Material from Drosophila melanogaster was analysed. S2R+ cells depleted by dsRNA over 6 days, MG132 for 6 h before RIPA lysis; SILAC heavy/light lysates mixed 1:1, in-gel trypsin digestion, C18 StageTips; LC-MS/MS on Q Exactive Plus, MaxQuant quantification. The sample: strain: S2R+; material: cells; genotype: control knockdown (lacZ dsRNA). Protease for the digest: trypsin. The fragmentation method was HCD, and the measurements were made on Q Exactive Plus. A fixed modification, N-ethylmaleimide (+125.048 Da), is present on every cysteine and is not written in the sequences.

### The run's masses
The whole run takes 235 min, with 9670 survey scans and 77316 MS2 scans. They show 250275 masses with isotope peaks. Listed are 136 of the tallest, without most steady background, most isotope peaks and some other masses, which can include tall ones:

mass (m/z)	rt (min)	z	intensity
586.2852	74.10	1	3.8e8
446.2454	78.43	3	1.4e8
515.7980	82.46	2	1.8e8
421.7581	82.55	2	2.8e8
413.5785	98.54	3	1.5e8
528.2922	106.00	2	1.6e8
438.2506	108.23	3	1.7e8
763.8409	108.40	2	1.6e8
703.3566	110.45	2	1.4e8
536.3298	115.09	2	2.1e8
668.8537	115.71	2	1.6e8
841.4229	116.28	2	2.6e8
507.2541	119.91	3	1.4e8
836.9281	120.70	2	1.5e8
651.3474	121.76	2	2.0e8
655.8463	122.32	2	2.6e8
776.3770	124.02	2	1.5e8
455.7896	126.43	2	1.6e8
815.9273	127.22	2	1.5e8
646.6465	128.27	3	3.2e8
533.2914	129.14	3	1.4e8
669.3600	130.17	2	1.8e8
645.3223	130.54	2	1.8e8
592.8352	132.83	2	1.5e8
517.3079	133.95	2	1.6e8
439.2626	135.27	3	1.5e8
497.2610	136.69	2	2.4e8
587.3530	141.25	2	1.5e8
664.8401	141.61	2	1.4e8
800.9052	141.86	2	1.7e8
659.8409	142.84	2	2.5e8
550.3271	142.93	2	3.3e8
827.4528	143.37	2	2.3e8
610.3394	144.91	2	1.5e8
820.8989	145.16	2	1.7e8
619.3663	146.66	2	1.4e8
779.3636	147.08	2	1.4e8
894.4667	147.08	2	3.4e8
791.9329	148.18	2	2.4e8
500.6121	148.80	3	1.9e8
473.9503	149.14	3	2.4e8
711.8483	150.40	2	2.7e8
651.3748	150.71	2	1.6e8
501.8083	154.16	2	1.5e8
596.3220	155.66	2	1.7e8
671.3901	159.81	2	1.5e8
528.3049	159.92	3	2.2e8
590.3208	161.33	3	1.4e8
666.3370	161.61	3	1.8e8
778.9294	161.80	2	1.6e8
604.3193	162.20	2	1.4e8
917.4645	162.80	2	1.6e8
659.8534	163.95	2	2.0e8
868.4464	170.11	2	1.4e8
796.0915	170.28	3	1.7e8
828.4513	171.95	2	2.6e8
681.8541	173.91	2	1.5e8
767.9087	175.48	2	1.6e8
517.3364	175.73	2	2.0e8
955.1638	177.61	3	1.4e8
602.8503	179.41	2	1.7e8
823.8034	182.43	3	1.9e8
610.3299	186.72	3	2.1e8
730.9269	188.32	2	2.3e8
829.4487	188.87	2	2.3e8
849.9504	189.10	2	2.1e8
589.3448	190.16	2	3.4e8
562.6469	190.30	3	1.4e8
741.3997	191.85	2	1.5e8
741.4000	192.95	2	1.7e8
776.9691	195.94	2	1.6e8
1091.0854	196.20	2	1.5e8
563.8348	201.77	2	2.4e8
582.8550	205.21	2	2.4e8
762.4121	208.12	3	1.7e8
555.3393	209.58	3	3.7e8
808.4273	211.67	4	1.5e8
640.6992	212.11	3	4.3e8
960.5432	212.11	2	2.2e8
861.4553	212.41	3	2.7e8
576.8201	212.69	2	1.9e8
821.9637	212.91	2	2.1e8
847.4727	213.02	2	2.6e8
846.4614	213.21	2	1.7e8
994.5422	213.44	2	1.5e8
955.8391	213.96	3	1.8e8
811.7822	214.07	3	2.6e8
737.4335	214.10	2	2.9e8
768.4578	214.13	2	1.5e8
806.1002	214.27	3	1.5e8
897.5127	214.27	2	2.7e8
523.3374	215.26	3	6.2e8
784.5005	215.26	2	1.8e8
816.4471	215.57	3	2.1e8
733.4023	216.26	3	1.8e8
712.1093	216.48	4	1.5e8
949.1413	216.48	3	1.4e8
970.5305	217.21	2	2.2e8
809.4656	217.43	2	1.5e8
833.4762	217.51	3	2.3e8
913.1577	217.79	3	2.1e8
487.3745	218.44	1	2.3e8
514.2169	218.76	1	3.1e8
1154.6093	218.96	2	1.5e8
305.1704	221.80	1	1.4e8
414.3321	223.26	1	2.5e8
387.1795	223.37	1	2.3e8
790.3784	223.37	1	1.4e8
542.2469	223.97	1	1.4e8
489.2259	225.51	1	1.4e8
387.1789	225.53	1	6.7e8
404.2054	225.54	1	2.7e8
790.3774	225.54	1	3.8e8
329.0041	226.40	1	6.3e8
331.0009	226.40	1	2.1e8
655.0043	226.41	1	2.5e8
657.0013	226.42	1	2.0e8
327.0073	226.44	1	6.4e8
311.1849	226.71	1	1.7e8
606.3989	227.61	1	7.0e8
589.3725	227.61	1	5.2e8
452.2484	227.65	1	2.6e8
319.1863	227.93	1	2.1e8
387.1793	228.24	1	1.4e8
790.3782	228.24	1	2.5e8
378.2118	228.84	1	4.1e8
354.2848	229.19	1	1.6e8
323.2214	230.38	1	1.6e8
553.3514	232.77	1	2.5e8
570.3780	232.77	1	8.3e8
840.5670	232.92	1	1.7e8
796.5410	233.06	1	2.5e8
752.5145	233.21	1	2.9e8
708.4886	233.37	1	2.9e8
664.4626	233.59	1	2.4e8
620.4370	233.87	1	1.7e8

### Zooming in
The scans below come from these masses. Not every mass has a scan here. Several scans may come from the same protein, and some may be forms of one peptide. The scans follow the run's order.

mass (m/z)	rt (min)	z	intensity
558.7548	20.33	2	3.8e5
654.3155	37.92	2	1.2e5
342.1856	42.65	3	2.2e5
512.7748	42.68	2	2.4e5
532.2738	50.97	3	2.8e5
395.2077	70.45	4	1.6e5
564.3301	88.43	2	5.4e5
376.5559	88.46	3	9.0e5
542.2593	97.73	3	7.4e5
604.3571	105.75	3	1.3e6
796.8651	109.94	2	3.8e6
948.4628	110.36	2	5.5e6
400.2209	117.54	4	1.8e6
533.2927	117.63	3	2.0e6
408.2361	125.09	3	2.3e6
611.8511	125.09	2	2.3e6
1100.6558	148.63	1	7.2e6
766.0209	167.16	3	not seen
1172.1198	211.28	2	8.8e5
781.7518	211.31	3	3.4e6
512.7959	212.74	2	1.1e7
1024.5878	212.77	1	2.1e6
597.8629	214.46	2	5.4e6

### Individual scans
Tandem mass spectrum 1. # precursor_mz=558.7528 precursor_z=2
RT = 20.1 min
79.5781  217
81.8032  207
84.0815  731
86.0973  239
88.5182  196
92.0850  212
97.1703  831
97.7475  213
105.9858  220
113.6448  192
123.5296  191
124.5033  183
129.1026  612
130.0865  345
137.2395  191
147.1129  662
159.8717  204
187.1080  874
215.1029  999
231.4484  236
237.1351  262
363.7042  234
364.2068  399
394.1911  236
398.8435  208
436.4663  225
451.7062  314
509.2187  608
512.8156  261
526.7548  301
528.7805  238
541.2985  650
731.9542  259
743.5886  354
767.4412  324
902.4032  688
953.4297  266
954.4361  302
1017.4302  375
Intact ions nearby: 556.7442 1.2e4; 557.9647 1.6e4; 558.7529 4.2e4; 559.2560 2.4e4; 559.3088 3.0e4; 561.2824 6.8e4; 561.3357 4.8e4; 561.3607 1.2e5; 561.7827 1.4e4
Leading candidate: VDDNEM(+15.99)LHK
Estimated confidence: 99%
Identified fragments:
  84.0815 Imm-K-NH3
  86.0973 Imm-L/I
  129.1026 y1-H2O
  130.0865 y1-NH3
  147.1129 y1
  187.1080 a2
  215.1029 b2
  394.1911 y6++
  451.7062 y7++
  509.2187 y8++
  526.7548 precursor-CH4SO++
  902.4032 y7
  953.4297 y8-CH4SO
  954.4361 y8-CH4SO isotope
  1017.4302 y8

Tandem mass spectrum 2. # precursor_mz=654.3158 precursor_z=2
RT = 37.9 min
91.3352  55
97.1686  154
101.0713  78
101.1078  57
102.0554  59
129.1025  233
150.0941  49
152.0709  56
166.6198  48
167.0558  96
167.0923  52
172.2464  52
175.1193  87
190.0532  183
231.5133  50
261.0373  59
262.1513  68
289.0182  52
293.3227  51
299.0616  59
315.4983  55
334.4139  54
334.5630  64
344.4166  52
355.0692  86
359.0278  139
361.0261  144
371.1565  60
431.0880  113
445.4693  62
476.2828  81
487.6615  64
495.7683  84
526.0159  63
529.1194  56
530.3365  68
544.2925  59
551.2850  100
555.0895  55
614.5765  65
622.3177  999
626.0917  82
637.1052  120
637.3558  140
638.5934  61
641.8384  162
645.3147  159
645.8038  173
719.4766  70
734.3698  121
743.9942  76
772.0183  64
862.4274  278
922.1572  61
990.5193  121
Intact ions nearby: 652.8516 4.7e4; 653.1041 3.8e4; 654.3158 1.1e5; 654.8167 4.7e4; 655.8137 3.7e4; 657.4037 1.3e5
Leading candidate: (+42.01)-M(+15.99)QKQEETLSR
Estimated confidence: 99%
Identified fragments:
  101.0713 Imm-Q
  101.1078 Imm-K
  102.0554 Imm-E
  175.1193 y1
  190.0532 b1
  262.1513 y2
  476.2828 y4
  495.7683 y8++
  551.2850 y9-NH3++
  622.3177 precursor-CH4SO++
  645.3147 precursor-H2O++
  645.8038 precursor-NH3++
  734.3698 y6
  862.4274 y7
  990.5193 y8

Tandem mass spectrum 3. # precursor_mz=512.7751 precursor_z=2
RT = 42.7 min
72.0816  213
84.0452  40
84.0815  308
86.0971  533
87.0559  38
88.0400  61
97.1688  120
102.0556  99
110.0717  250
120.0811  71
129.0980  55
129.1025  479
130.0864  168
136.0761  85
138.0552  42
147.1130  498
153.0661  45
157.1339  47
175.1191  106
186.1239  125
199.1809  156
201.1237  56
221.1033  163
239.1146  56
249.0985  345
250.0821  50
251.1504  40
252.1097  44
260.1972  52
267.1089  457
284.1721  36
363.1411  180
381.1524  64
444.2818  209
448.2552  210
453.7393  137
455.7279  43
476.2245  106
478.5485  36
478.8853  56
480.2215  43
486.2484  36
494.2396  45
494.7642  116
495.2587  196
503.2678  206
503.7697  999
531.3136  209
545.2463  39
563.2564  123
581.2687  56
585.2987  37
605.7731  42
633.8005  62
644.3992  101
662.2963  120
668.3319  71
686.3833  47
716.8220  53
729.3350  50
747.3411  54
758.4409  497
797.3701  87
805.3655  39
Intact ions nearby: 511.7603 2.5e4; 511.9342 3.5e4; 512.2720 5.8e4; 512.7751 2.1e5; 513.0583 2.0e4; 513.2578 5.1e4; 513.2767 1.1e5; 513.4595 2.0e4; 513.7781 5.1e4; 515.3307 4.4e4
Leading candidate: EHNLSPSIK
Estimated confidence: 99%
Identified fragments:
  84.0452 Imm-E-H2O
  84.0815 Imm-K-NH3
  86.0971 Imm-L/I
  87.0559 Imm-N
  102.0556 a1
  110.0717 Imm-H
  129.1025 y1-H2O
  130.0864 y1-NH3
  147.1130 y1
  201.1237 internal-LS
  239.1146 a2
  249.0985 b2-H2O
  252.1097 internal-HN
  260.1972 y2
  267.1089 b2
  363.1411 b3-H2O
  381.1524 b3
  444.2818 y4
  448.2552 y8++
  476.2245 b4-H2O
  494.2396 b4
  503.7697 precursor-H2O++
  531.3136 y5
  563.2564 b5-H2O
  581.2687 b5
  644.3992 y6
  747.3411 b7-H2O
  758.4409 y7

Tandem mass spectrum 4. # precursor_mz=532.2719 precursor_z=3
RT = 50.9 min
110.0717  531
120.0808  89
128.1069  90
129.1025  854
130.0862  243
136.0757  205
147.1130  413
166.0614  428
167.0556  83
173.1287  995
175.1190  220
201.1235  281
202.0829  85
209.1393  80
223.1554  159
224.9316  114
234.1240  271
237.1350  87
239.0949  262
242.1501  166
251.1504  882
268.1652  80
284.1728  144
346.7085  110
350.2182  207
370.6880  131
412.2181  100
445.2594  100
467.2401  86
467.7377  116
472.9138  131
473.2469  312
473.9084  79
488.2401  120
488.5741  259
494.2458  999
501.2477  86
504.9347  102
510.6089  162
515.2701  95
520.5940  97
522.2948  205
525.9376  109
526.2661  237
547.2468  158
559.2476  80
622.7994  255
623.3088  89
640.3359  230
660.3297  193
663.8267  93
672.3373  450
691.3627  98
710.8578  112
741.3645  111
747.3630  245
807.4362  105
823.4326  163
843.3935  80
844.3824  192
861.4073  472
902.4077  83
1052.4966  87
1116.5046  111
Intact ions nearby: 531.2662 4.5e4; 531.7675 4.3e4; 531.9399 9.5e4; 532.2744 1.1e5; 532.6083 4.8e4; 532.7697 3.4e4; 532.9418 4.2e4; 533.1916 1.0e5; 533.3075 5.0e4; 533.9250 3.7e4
Leading candidate: IHVKVDDNEM(+15.99)LHK picked at isotope +1
Estimated confidence: 99%
Identified fragments:
  110.0717 Imm-H
  129.1025 y1-H2O
  130.0862 y1-NH3
  147.1130 y1
  223.1554 a2
  251.1504 b2
  284.1728 y2
  346.7085 b6++
  350.2182 b3
  494.2458 y12+++
  510.6089 precursor-CH4SO+++
  525.9376 precursor-H2O+++
  526.2661 precursor-NH3+++
  622.7994 y10++
  640.3359 y11-CH4SO++
  663.8267 y11-NH3++
  672.3373 y11++
  807.4362 b7
  902.4077 y7
  1052.4966 y9-CH4SO
  1116.5046 y9

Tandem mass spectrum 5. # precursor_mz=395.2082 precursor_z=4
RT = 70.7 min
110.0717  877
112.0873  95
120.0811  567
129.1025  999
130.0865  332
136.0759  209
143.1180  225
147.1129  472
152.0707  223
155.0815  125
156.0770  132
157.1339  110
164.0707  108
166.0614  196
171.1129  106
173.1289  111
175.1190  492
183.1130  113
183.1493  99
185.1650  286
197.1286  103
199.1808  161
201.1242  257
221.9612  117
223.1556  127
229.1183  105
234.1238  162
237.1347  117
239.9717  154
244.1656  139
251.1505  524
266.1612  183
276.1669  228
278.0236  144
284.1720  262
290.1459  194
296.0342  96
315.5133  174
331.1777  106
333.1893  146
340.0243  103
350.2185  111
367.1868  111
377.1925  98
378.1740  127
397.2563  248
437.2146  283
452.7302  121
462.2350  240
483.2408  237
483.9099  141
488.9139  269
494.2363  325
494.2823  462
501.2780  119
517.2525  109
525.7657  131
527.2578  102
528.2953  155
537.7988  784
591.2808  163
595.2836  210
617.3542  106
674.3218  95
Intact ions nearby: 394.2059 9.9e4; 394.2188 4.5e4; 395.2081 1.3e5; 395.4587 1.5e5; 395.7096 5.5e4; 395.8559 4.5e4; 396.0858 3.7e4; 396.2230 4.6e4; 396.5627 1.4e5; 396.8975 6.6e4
Leading candidate: IHVKVDDNEMLHK
Estimated confidence: 99%
Identified fragments:
  110.0717 Imm-H
  129.1025 y1-H2O
  130.0865 y1-NH3
  147.1129 y1
  223.1556 a2
  251.1505 b2
  266.1612 y2-H2O
  284.1720 y2
  350.2185 b3
  377.1925 y6-H2O++
  397.2563 y3
  452.7302 b8-NH3++
  488.9139 y12+++
  517.2525 b9-NH3++
  525.7657 b9++
  528.2953 y4
  591.2808 b10++
Probable second peptide in the scan: KGEFETGFDR [z=3] - y1 175.1190, y2 290.1459, y3 437.2146, b4 462.2350, y4 494.2363, y5 595.2836

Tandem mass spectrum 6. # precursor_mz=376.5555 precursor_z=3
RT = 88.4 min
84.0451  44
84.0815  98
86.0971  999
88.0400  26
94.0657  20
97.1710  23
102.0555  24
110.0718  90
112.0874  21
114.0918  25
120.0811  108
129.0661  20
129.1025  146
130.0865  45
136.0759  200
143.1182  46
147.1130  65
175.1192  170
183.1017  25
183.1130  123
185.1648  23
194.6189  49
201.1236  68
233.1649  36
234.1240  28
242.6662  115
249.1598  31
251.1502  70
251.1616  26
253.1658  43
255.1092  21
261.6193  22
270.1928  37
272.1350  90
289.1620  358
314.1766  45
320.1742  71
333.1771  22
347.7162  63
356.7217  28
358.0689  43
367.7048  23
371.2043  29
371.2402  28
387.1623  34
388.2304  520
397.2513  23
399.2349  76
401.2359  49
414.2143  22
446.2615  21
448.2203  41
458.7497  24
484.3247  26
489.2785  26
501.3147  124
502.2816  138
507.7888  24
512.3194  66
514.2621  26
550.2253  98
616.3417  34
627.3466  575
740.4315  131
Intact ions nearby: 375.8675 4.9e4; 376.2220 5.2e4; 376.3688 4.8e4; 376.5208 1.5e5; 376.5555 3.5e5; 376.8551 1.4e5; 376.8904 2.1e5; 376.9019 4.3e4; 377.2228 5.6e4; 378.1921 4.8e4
Leading candidate: LRELDIVNR
Estimated confidence: 99%
Identified fragments:
  84.0451 Imm-E-H2O
  86.0971 Imm-L/I
  88.0400 Imm-D
  102.0555 Imm-E
  112.0874 Imm-R-NH3
  175.1192 y1
  194.6189 y3++
  251.1616 y4++
  253.1658 b2-NH3
  270.1928 b2
  272.1350 y2-NH3
  289.1620 y2
  314.1766 b5++
  371.2043 y3-NH3
  371.2402 a3
  388.2304 y3
  399.2349 b3
  484.3247 a4
  501.3147 y4
  507.7888 y8++
  512.3194 b4
  514.2621 internal-RELD
  616.3417 y5
  627.3466 b5
  740.4315 b6

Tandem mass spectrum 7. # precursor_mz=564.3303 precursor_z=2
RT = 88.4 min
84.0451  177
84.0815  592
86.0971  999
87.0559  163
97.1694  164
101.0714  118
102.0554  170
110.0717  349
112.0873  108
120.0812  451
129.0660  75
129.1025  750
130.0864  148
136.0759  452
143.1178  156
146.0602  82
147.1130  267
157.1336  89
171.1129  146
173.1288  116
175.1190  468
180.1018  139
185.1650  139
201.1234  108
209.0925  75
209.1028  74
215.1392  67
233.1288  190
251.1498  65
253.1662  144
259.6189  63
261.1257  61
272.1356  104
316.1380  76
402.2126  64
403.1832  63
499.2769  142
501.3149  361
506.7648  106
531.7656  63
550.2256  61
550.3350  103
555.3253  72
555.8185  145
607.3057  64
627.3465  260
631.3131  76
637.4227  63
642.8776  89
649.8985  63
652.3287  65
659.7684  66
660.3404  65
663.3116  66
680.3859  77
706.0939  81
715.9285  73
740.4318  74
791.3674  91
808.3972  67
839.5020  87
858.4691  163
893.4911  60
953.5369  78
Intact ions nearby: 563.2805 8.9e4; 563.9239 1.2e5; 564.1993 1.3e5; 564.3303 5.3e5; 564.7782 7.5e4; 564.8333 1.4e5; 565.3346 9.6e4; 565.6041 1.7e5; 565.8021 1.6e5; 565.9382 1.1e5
Same neutral mass as scan 6, in a different charge state and at about the same time. The peaks in common include scan 6's b5, b6, y1 and y4.
Leading candidate: LRELDIVNR
Estimated confidence: 99%
Identified fragments:
  84.0451 Imm-E-H2O
  86.0971 Imm-L/I
  87.0559 Imm-N
  102.0554 Imm-E
  112.0873 Imm-R-NH3
  175.1190 y1
  253.1662 b2-NH3
  272.1356 y2-NH3
  499.2769 y8-NH3++
  501.3149 y4
  555.3253 precursor-H2O++
  555.8185 precursor-NH3++
  627.3465 b5
  740.4318 b6
  839.5020 b7
  858.4691 y7
  953.5369 b8

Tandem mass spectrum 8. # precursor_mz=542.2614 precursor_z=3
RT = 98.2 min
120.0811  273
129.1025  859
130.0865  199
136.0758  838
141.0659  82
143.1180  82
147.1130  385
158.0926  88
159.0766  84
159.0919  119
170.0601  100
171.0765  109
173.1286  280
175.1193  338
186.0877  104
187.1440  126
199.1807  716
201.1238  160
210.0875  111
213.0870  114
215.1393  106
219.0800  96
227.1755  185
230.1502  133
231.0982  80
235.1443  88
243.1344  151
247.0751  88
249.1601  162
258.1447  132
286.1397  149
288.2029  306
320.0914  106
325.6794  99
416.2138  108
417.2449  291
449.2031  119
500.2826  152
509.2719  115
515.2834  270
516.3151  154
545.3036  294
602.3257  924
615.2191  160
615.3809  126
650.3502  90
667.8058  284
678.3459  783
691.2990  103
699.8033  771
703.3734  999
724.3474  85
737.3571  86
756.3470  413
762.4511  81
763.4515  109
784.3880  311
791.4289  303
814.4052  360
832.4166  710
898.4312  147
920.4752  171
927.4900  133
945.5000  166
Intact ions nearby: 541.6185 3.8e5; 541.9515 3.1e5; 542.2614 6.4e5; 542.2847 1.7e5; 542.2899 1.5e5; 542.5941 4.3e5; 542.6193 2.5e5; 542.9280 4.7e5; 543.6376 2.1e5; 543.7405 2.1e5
Leading candidate: LIDM(+15.99)THNPYFTEK
Estimated confidence: 90%
Identified fragments:
  120.0811 Imm-F
  129.1025 y1-H2O
  130.0865 y1-NH3
  136.0758 Imm-Y
  147.1130 y1
  199.1807 a2
  227.1755 b2
  258.1447 y2-H2O
  667.8058 y11-CH4SO++
  699.8033 y11++
  724.3474 y12-CH4SO++
  756.3470 y12++
  784.3880 y6
  898.4312 y7
Probable second peptide in the scan: TKADVYLETGQELR [z=3] - y1 175.1193, b2 230.1502, y2 288.2029, b4 416.2138, y3 417.2449, b5 515.2834, y4 545.3036, y5 602.3257, b6 678.3459, y6 703.3734, b7 791.4289, y7 832.4166, b8 920.4752, y8 945.5000

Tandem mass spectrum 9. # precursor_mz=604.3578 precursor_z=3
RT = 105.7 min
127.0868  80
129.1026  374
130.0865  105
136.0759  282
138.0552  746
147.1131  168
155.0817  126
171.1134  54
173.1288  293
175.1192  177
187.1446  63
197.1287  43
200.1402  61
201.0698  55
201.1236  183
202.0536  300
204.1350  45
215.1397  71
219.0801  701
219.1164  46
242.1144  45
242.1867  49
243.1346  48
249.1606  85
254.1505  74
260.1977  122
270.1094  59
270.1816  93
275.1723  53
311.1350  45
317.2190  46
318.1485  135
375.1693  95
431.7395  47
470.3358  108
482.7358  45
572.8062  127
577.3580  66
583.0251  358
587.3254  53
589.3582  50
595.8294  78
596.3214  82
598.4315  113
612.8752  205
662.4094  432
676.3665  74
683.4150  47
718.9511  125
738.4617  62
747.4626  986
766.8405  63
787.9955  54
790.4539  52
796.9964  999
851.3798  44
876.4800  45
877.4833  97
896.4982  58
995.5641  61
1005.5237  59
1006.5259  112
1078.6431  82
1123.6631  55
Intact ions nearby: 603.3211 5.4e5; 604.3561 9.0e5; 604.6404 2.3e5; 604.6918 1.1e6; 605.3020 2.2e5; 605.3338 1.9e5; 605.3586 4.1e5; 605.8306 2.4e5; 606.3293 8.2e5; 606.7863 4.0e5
Leading candidate: AM(+15.99)VGIVAGGGRIDKPILK
Estimated confidence: 99%
Identified fragments:
  129.1026 y1-H2O
  130.0865 y1-NH3
  147.1131 y1
  155.0817 b2-CH4SO
  171.1134 internal-GI
  187.1446 y3++
  201.0698 b2-H2O
  219.0801 b2
  242.1867 y2-H2O
  254.1505 b3-CH4SO
  260.1977 y2
  270.1816 internal-VGI
  318.1485 b3
  375.1693 b4
  470.3358 y4
  577.3580 y11++
  583.0251 precursor-CH4SO+++
  587.3254 b6
  598.4315 y5
  612.8752 y12++
  662.4094 y13++
  718.9511 y14++
  738.4617 y15-H2O++
  747.4626 y15++
  787.9955 y16-H2O++
  796.9964 y16++

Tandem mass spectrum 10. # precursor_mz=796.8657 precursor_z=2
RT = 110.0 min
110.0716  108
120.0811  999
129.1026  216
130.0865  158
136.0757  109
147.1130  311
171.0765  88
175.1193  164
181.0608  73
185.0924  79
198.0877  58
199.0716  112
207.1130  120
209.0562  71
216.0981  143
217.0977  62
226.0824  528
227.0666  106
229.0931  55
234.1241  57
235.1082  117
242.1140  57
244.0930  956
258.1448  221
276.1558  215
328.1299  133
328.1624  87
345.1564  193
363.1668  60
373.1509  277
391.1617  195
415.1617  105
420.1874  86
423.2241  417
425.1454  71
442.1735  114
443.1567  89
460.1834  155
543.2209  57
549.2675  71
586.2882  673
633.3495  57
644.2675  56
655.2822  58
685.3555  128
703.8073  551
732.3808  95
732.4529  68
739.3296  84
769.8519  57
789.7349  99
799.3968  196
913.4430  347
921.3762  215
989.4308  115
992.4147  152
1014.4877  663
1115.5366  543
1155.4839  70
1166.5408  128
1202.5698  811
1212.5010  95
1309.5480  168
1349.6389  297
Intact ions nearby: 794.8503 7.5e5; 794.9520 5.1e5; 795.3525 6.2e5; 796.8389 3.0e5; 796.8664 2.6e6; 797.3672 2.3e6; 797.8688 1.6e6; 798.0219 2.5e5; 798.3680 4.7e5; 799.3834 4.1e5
Leading candidate: ENFSTTNNVYFEK
Estimated confidence: 99%
Identified fragments:
  120.0811 Imm-F
  129.1026 y1-H2O
  130.0865 y1-NH3
  136.0757 Imm-Y
  147.1130 y1
  207.1130 internal-FS-CO
  216.0981 a2
  217.0977 internal-FS-H2O
  226.0824 b2-H2O
  227.0666 b2-NH3
  229.0931 internal-NN
  235.1082 internal-FS
  244.0930 b2
  258.1448 y2-H2O
  276.1558 y2
  328.1624 internal-NNV
  363.1668 a3
  373.1509 b3-H2O
  391.1617 b3
  423.2241 y3
  460.1834 b4-H2O
  549.2675 y9-H2O++
  586.2882 y4
  685.3555 y5
  799.3968 y6
  913.4430 y7
  989.4308 b9-H2O
  1014.4877 y8
  1115.5366 y9
  1202.5698 y10
  1349.6389 y11

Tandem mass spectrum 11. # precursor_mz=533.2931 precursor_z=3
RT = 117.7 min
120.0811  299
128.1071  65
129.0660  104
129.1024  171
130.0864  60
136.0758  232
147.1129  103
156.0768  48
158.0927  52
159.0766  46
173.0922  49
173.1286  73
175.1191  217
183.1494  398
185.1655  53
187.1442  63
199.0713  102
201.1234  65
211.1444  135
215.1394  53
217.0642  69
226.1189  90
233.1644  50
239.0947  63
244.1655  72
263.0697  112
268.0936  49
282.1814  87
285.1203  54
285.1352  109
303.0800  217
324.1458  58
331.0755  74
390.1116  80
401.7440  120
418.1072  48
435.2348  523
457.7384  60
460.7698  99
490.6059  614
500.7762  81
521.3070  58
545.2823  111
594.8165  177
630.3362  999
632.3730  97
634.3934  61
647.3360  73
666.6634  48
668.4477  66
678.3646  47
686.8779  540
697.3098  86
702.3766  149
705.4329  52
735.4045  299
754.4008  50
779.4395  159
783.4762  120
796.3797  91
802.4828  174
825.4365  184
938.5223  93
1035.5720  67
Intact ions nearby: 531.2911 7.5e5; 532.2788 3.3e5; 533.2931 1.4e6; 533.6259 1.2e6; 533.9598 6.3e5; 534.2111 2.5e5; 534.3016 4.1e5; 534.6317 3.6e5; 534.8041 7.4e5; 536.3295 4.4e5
Leading candidate: GAPLAVVHFRDPYR
Estimated confidence: 99%
Identified fragments:
  120.0811 Imm-F
  129.0660 b2
  136.0758 Imm-Y
  158.0927 y1-NH3
  175.1191 y1
  183.1494 internal-PL-CO
  211.1444 internal-PL
  226.1189 b3
  282.1814 internal-APL
  285.1352 internal-HF
  435.2348 y3
  490.6059 y12+++
  545.2823 y8++
  594.8165 y9++
  630.3362 y10++
  678.3646 y11-NH3++
  686.8779 y11++
  735.4045 y12++

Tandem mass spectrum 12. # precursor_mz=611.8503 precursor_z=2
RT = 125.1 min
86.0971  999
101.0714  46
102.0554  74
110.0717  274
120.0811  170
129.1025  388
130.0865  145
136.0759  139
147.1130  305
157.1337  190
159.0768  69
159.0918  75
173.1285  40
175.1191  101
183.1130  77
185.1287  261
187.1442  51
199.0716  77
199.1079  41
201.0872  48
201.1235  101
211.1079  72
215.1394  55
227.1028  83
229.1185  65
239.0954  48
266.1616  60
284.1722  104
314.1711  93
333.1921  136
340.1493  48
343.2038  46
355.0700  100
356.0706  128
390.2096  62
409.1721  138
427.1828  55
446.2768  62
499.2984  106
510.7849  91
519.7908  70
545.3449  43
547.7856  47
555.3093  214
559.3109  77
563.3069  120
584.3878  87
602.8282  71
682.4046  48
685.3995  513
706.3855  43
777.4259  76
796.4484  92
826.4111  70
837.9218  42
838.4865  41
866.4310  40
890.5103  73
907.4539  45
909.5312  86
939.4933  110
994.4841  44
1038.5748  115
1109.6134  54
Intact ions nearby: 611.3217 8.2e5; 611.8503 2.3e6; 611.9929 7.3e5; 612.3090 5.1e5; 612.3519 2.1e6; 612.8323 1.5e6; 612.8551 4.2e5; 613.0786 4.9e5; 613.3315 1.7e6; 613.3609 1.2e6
Leading candidate: LAELNHVLWK
Estimated confidence: 99%
Identified fragments:
  86.0971 Imm-L/I
  102.0554 Imm-E
  110.0717 Imm-H
  129.1025 y1-H2O
  130.0865 y1-NH3
  147.1130 y1
  157.1337 a2
  159.0918 Imm-W
  185.1287 b2
  201.0872 internal-AE
  314.1711 b3
  333.1921 y2
  390.2096 y6-NH3++
  446.2768 y3
  510.7849 y8-H2O++
  519.7908 y8++
  545.3449 y4
  555.3093 y9++
  682.4046 y5
  777.4259 b7
  796.4484 y6
  890.5103 b8
  909.5312 y7
  1038.5748 y8
  1109.6134 y9

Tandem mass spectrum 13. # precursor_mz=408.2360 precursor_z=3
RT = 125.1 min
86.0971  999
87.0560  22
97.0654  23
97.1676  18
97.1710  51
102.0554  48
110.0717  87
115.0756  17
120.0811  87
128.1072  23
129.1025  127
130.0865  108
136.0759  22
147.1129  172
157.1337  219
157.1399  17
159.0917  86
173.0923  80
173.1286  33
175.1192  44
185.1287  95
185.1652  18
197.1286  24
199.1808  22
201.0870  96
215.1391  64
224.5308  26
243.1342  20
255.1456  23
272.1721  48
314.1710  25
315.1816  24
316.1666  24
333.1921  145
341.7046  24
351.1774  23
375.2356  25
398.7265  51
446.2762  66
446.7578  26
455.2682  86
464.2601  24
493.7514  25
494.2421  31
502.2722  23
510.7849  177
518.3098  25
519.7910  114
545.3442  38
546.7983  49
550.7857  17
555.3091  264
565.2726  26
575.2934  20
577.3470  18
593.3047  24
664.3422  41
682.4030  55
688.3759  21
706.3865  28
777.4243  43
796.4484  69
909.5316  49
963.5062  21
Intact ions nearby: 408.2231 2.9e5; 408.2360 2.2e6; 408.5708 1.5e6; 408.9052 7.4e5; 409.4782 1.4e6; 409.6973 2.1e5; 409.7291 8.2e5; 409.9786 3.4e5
Same neutral mass as scan 12, in a different charge state and at about the same time. The peaks in common include that scan's y2, y3, y4, y5, y6, y7, y8++ and y9++.
Leading candidate: LAELNHVLWK
Estimated confidence: 99%
Identified fragments:
  86.0971 Imm-L/I
  87.0560 Imm-N
  102.0554 Imm-E
  110.0717 Imm-H
  129.1025 y1-H2O
  130.0865 y1-NH3
  147.1129 y1
  157.1337 a2
  159.0917 Imm-W
  173.0923 internal-AE-CO
  185.1287 b2
  201.0870 internal-AE
  215.1391 internal-EL-CO
  243.1342 internal-EL
  314.1710 b3
  315.1816 y2-H2O
  316.1666 y2-NH3
  333.1921 y2
  341.7046 y5++
  351.1774 internal-NHV
  398.7265 y6++
  446.2762 y3
  446.7578 y7-NH3++
  455.2682 y7++
  464.2601 internal-LNHV
  510.7849 y8-H2O++
  519.7910 y8++
  545.3442 y4
  546.7983 y9-NH3++
  555.3091 y9++
  682.4030 y5
  777.4243 b7
  796.4484 y6
  909.5316 y7

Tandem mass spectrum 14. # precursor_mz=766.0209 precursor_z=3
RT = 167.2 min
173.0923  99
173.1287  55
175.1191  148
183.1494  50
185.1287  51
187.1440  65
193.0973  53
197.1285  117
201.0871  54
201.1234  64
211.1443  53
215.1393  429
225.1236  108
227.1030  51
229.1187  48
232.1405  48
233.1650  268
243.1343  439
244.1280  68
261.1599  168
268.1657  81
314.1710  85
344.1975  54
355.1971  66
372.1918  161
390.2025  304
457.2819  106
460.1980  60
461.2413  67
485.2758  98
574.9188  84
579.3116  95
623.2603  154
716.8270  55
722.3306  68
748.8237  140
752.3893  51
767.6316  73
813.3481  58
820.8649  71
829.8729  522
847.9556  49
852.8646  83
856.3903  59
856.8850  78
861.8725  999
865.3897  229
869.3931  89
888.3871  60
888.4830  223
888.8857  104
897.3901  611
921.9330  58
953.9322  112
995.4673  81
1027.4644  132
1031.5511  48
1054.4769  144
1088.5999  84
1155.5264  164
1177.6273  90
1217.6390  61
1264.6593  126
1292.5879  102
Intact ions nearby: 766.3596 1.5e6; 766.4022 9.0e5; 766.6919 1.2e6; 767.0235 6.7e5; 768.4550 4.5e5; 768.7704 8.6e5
Leading candidate: ELFIAPEGM(+15.99)HTGQFVYCGR
Estimated confidence: 99%
Identified fragments:
  175.1191 y1
  185.1287 internal-IA
  215.1393 a2
  225.1236 b2-H2O
  227.1030 internal-PE
  232.1405 y2
  233.1650 internal-LF-CO
  243.1343 b2
  261.1599 internal-LF
  372.1918 b3-H2O
  390.2025 b3
  460.1980 y3
  485.2758 b4-H2O
  623.2603 y4
  716.8270 y12-CH4SO++
  722.3306 y5
  748.8237 y12++
  813.3481 y13++
  829.8729 y14-CH4SO++
  852.8646 y14-H2O++
  861.8725 y14++
  865.3897 y15-CH4SO++
  869.3931 y6
  888.3871 y15-H2O++
  888.8857 y15-NH3++
  897.3901 y15++
  921.9330 y16-CH4SO++
  953.9322 y16++
  995.4673 y17-CH4SO++
  1027.4644 y17++
  1054.4769 y8
  1155.5264 y9
  1292.5879 y10

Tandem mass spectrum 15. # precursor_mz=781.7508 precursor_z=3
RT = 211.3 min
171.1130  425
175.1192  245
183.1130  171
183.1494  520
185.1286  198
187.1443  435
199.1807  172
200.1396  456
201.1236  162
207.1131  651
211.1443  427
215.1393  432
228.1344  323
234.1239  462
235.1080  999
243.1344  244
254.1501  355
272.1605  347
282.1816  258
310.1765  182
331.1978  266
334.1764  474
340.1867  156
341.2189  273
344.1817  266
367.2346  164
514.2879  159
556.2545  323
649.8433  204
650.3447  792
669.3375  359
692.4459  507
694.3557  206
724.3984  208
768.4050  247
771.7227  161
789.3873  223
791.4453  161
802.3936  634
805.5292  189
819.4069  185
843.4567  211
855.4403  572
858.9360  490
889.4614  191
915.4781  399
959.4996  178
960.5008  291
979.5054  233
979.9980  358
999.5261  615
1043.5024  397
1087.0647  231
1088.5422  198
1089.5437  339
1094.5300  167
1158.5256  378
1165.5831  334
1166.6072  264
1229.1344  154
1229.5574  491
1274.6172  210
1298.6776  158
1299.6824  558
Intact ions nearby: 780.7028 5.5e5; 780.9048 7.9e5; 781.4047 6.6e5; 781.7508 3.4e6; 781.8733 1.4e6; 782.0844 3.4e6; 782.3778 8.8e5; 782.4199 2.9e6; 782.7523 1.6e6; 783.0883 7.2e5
Leading candidate: AVTLEILSEIM(+15.99)QPIHDNLYK
Estimated confidence: 99%
Identified fragments:
  171.1130 b2
  254.1501 b3-H2O
  272.1605 b3
  310.1765 y2
  344.1817 internal-TLE
  367.2346 b4-H2O
  514.2879 b5
  694.3557 y11++
  789.3873 y6
  802.3936 y13++
  858.9360 y14++
  915.4781 y15++
  979.9980 y16++
  999.5261 y8
  1087.0647 y18++
  1274.6172 y10

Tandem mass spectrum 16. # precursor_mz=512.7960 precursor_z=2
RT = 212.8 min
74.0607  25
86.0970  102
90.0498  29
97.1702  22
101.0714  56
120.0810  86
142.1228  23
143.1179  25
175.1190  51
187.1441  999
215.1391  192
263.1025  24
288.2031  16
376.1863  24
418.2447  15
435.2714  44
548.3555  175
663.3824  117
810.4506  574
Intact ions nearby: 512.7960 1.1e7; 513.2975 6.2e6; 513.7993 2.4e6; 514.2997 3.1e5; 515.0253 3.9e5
Leading candidate: TIFDIFLR
Estimated confidence: 99%
Identified fragments:
  74.0607 a1
  86.0970 Imm-L/I
  120.0810 Imm-F
  175.1190 y1
  187.1441 a2
  215.1391 b2
  263.1025 internal-FD
  288.2031 y2
  376.1863 internal-IFD
  418.2447 y3-NH3
  435.2714 y3
  548.3555 y4
  663.3824 y5
  810.4506 y6

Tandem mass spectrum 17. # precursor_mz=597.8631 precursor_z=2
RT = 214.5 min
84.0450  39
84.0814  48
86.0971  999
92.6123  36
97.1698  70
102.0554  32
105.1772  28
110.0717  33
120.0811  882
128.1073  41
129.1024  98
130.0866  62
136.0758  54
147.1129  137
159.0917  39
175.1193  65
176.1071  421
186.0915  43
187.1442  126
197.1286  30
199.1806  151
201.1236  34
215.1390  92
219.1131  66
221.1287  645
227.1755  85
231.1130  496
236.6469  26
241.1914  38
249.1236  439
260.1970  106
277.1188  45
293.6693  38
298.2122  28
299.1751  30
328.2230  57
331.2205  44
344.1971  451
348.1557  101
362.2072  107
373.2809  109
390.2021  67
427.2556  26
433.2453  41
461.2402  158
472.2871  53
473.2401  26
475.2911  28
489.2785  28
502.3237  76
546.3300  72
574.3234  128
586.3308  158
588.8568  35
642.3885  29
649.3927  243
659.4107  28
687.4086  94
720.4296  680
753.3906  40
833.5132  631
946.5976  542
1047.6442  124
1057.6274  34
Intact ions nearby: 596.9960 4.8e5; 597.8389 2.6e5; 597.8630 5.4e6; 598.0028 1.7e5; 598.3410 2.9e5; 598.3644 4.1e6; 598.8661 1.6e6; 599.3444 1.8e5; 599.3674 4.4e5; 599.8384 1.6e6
Leading candidate: no peptide assigned

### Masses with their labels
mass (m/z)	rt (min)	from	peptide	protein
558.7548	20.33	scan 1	VDDNEM(+15.99)LHK	Brat1
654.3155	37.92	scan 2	(+42.01)-M(+15.99)QKQEETLSR	Brat1
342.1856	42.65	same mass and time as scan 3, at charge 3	EHNLSPSIK	Brat1
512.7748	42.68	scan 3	EHNLSPSIK	Brat1
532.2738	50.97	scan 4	IHVKVDDNEM(+15.99)LHK picked at isotope +1	Brat1
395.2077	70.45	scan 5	IHVKVDDNEMLHK	Brat1
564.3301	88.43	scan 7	LRELDIVNR	Brat1
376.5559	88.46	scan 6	LRELDIVNR	Brat1
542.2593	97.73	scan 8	LIDM(+15.99)THNPYFTEK	Brat1
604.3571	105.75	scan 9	AM(+15.99)VGIVAGGGRIDKPILK	RpL8
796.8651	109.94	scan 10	ENFSTTNNVYFEK	Brat1
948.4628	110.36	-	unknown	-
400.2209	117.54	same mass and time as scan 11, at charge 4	GAPLAVVHFRDPYR	RpL8
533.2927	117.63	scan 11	GAPLAVVHFRDPYR	RpL8
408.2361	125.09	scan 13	LAELNHVLWK	Brat1
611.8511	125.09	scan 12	LAELNHVLWK	Brat1
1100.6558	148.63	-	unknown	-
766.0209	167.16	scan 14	ELFIAPEGM(+15.99)HTGQFVYCGR	RpL8
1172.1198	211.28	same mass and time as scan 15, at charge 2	AVTLEILSEIM(+15.99)QPIHDNLYK	Brat1
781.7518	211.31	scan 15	AVTLEILSEIM(+15.99)QPIHDNLYK	Brat1
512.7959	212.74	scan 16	TIFDIFLR	Brat1
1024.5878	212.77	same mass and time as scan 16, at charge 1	TIFDIFLR	Brat1
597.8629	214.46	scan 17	unknown	-

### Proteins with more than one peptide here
- Scans 1, 2, 3, 4, 5, 6, 7, 8, 10, 12, 13, 15 and 16: 10 peptides of Integrator complex assembly factor Brat1 (Brat1, Q9VDE8). These scans cover residues 1-10, 13-33, 95-103, 111-119, 183-202, 210-222, 263-275 and 331-340 of its 974 residues.
- Scans 9, 11 and 14: 3 peptides of Large ribosomal subunit protein uL2 (RpL8, Q9V3G1). These scans cover residues 55-68, 74-92 and 164-181 of its 256 residues.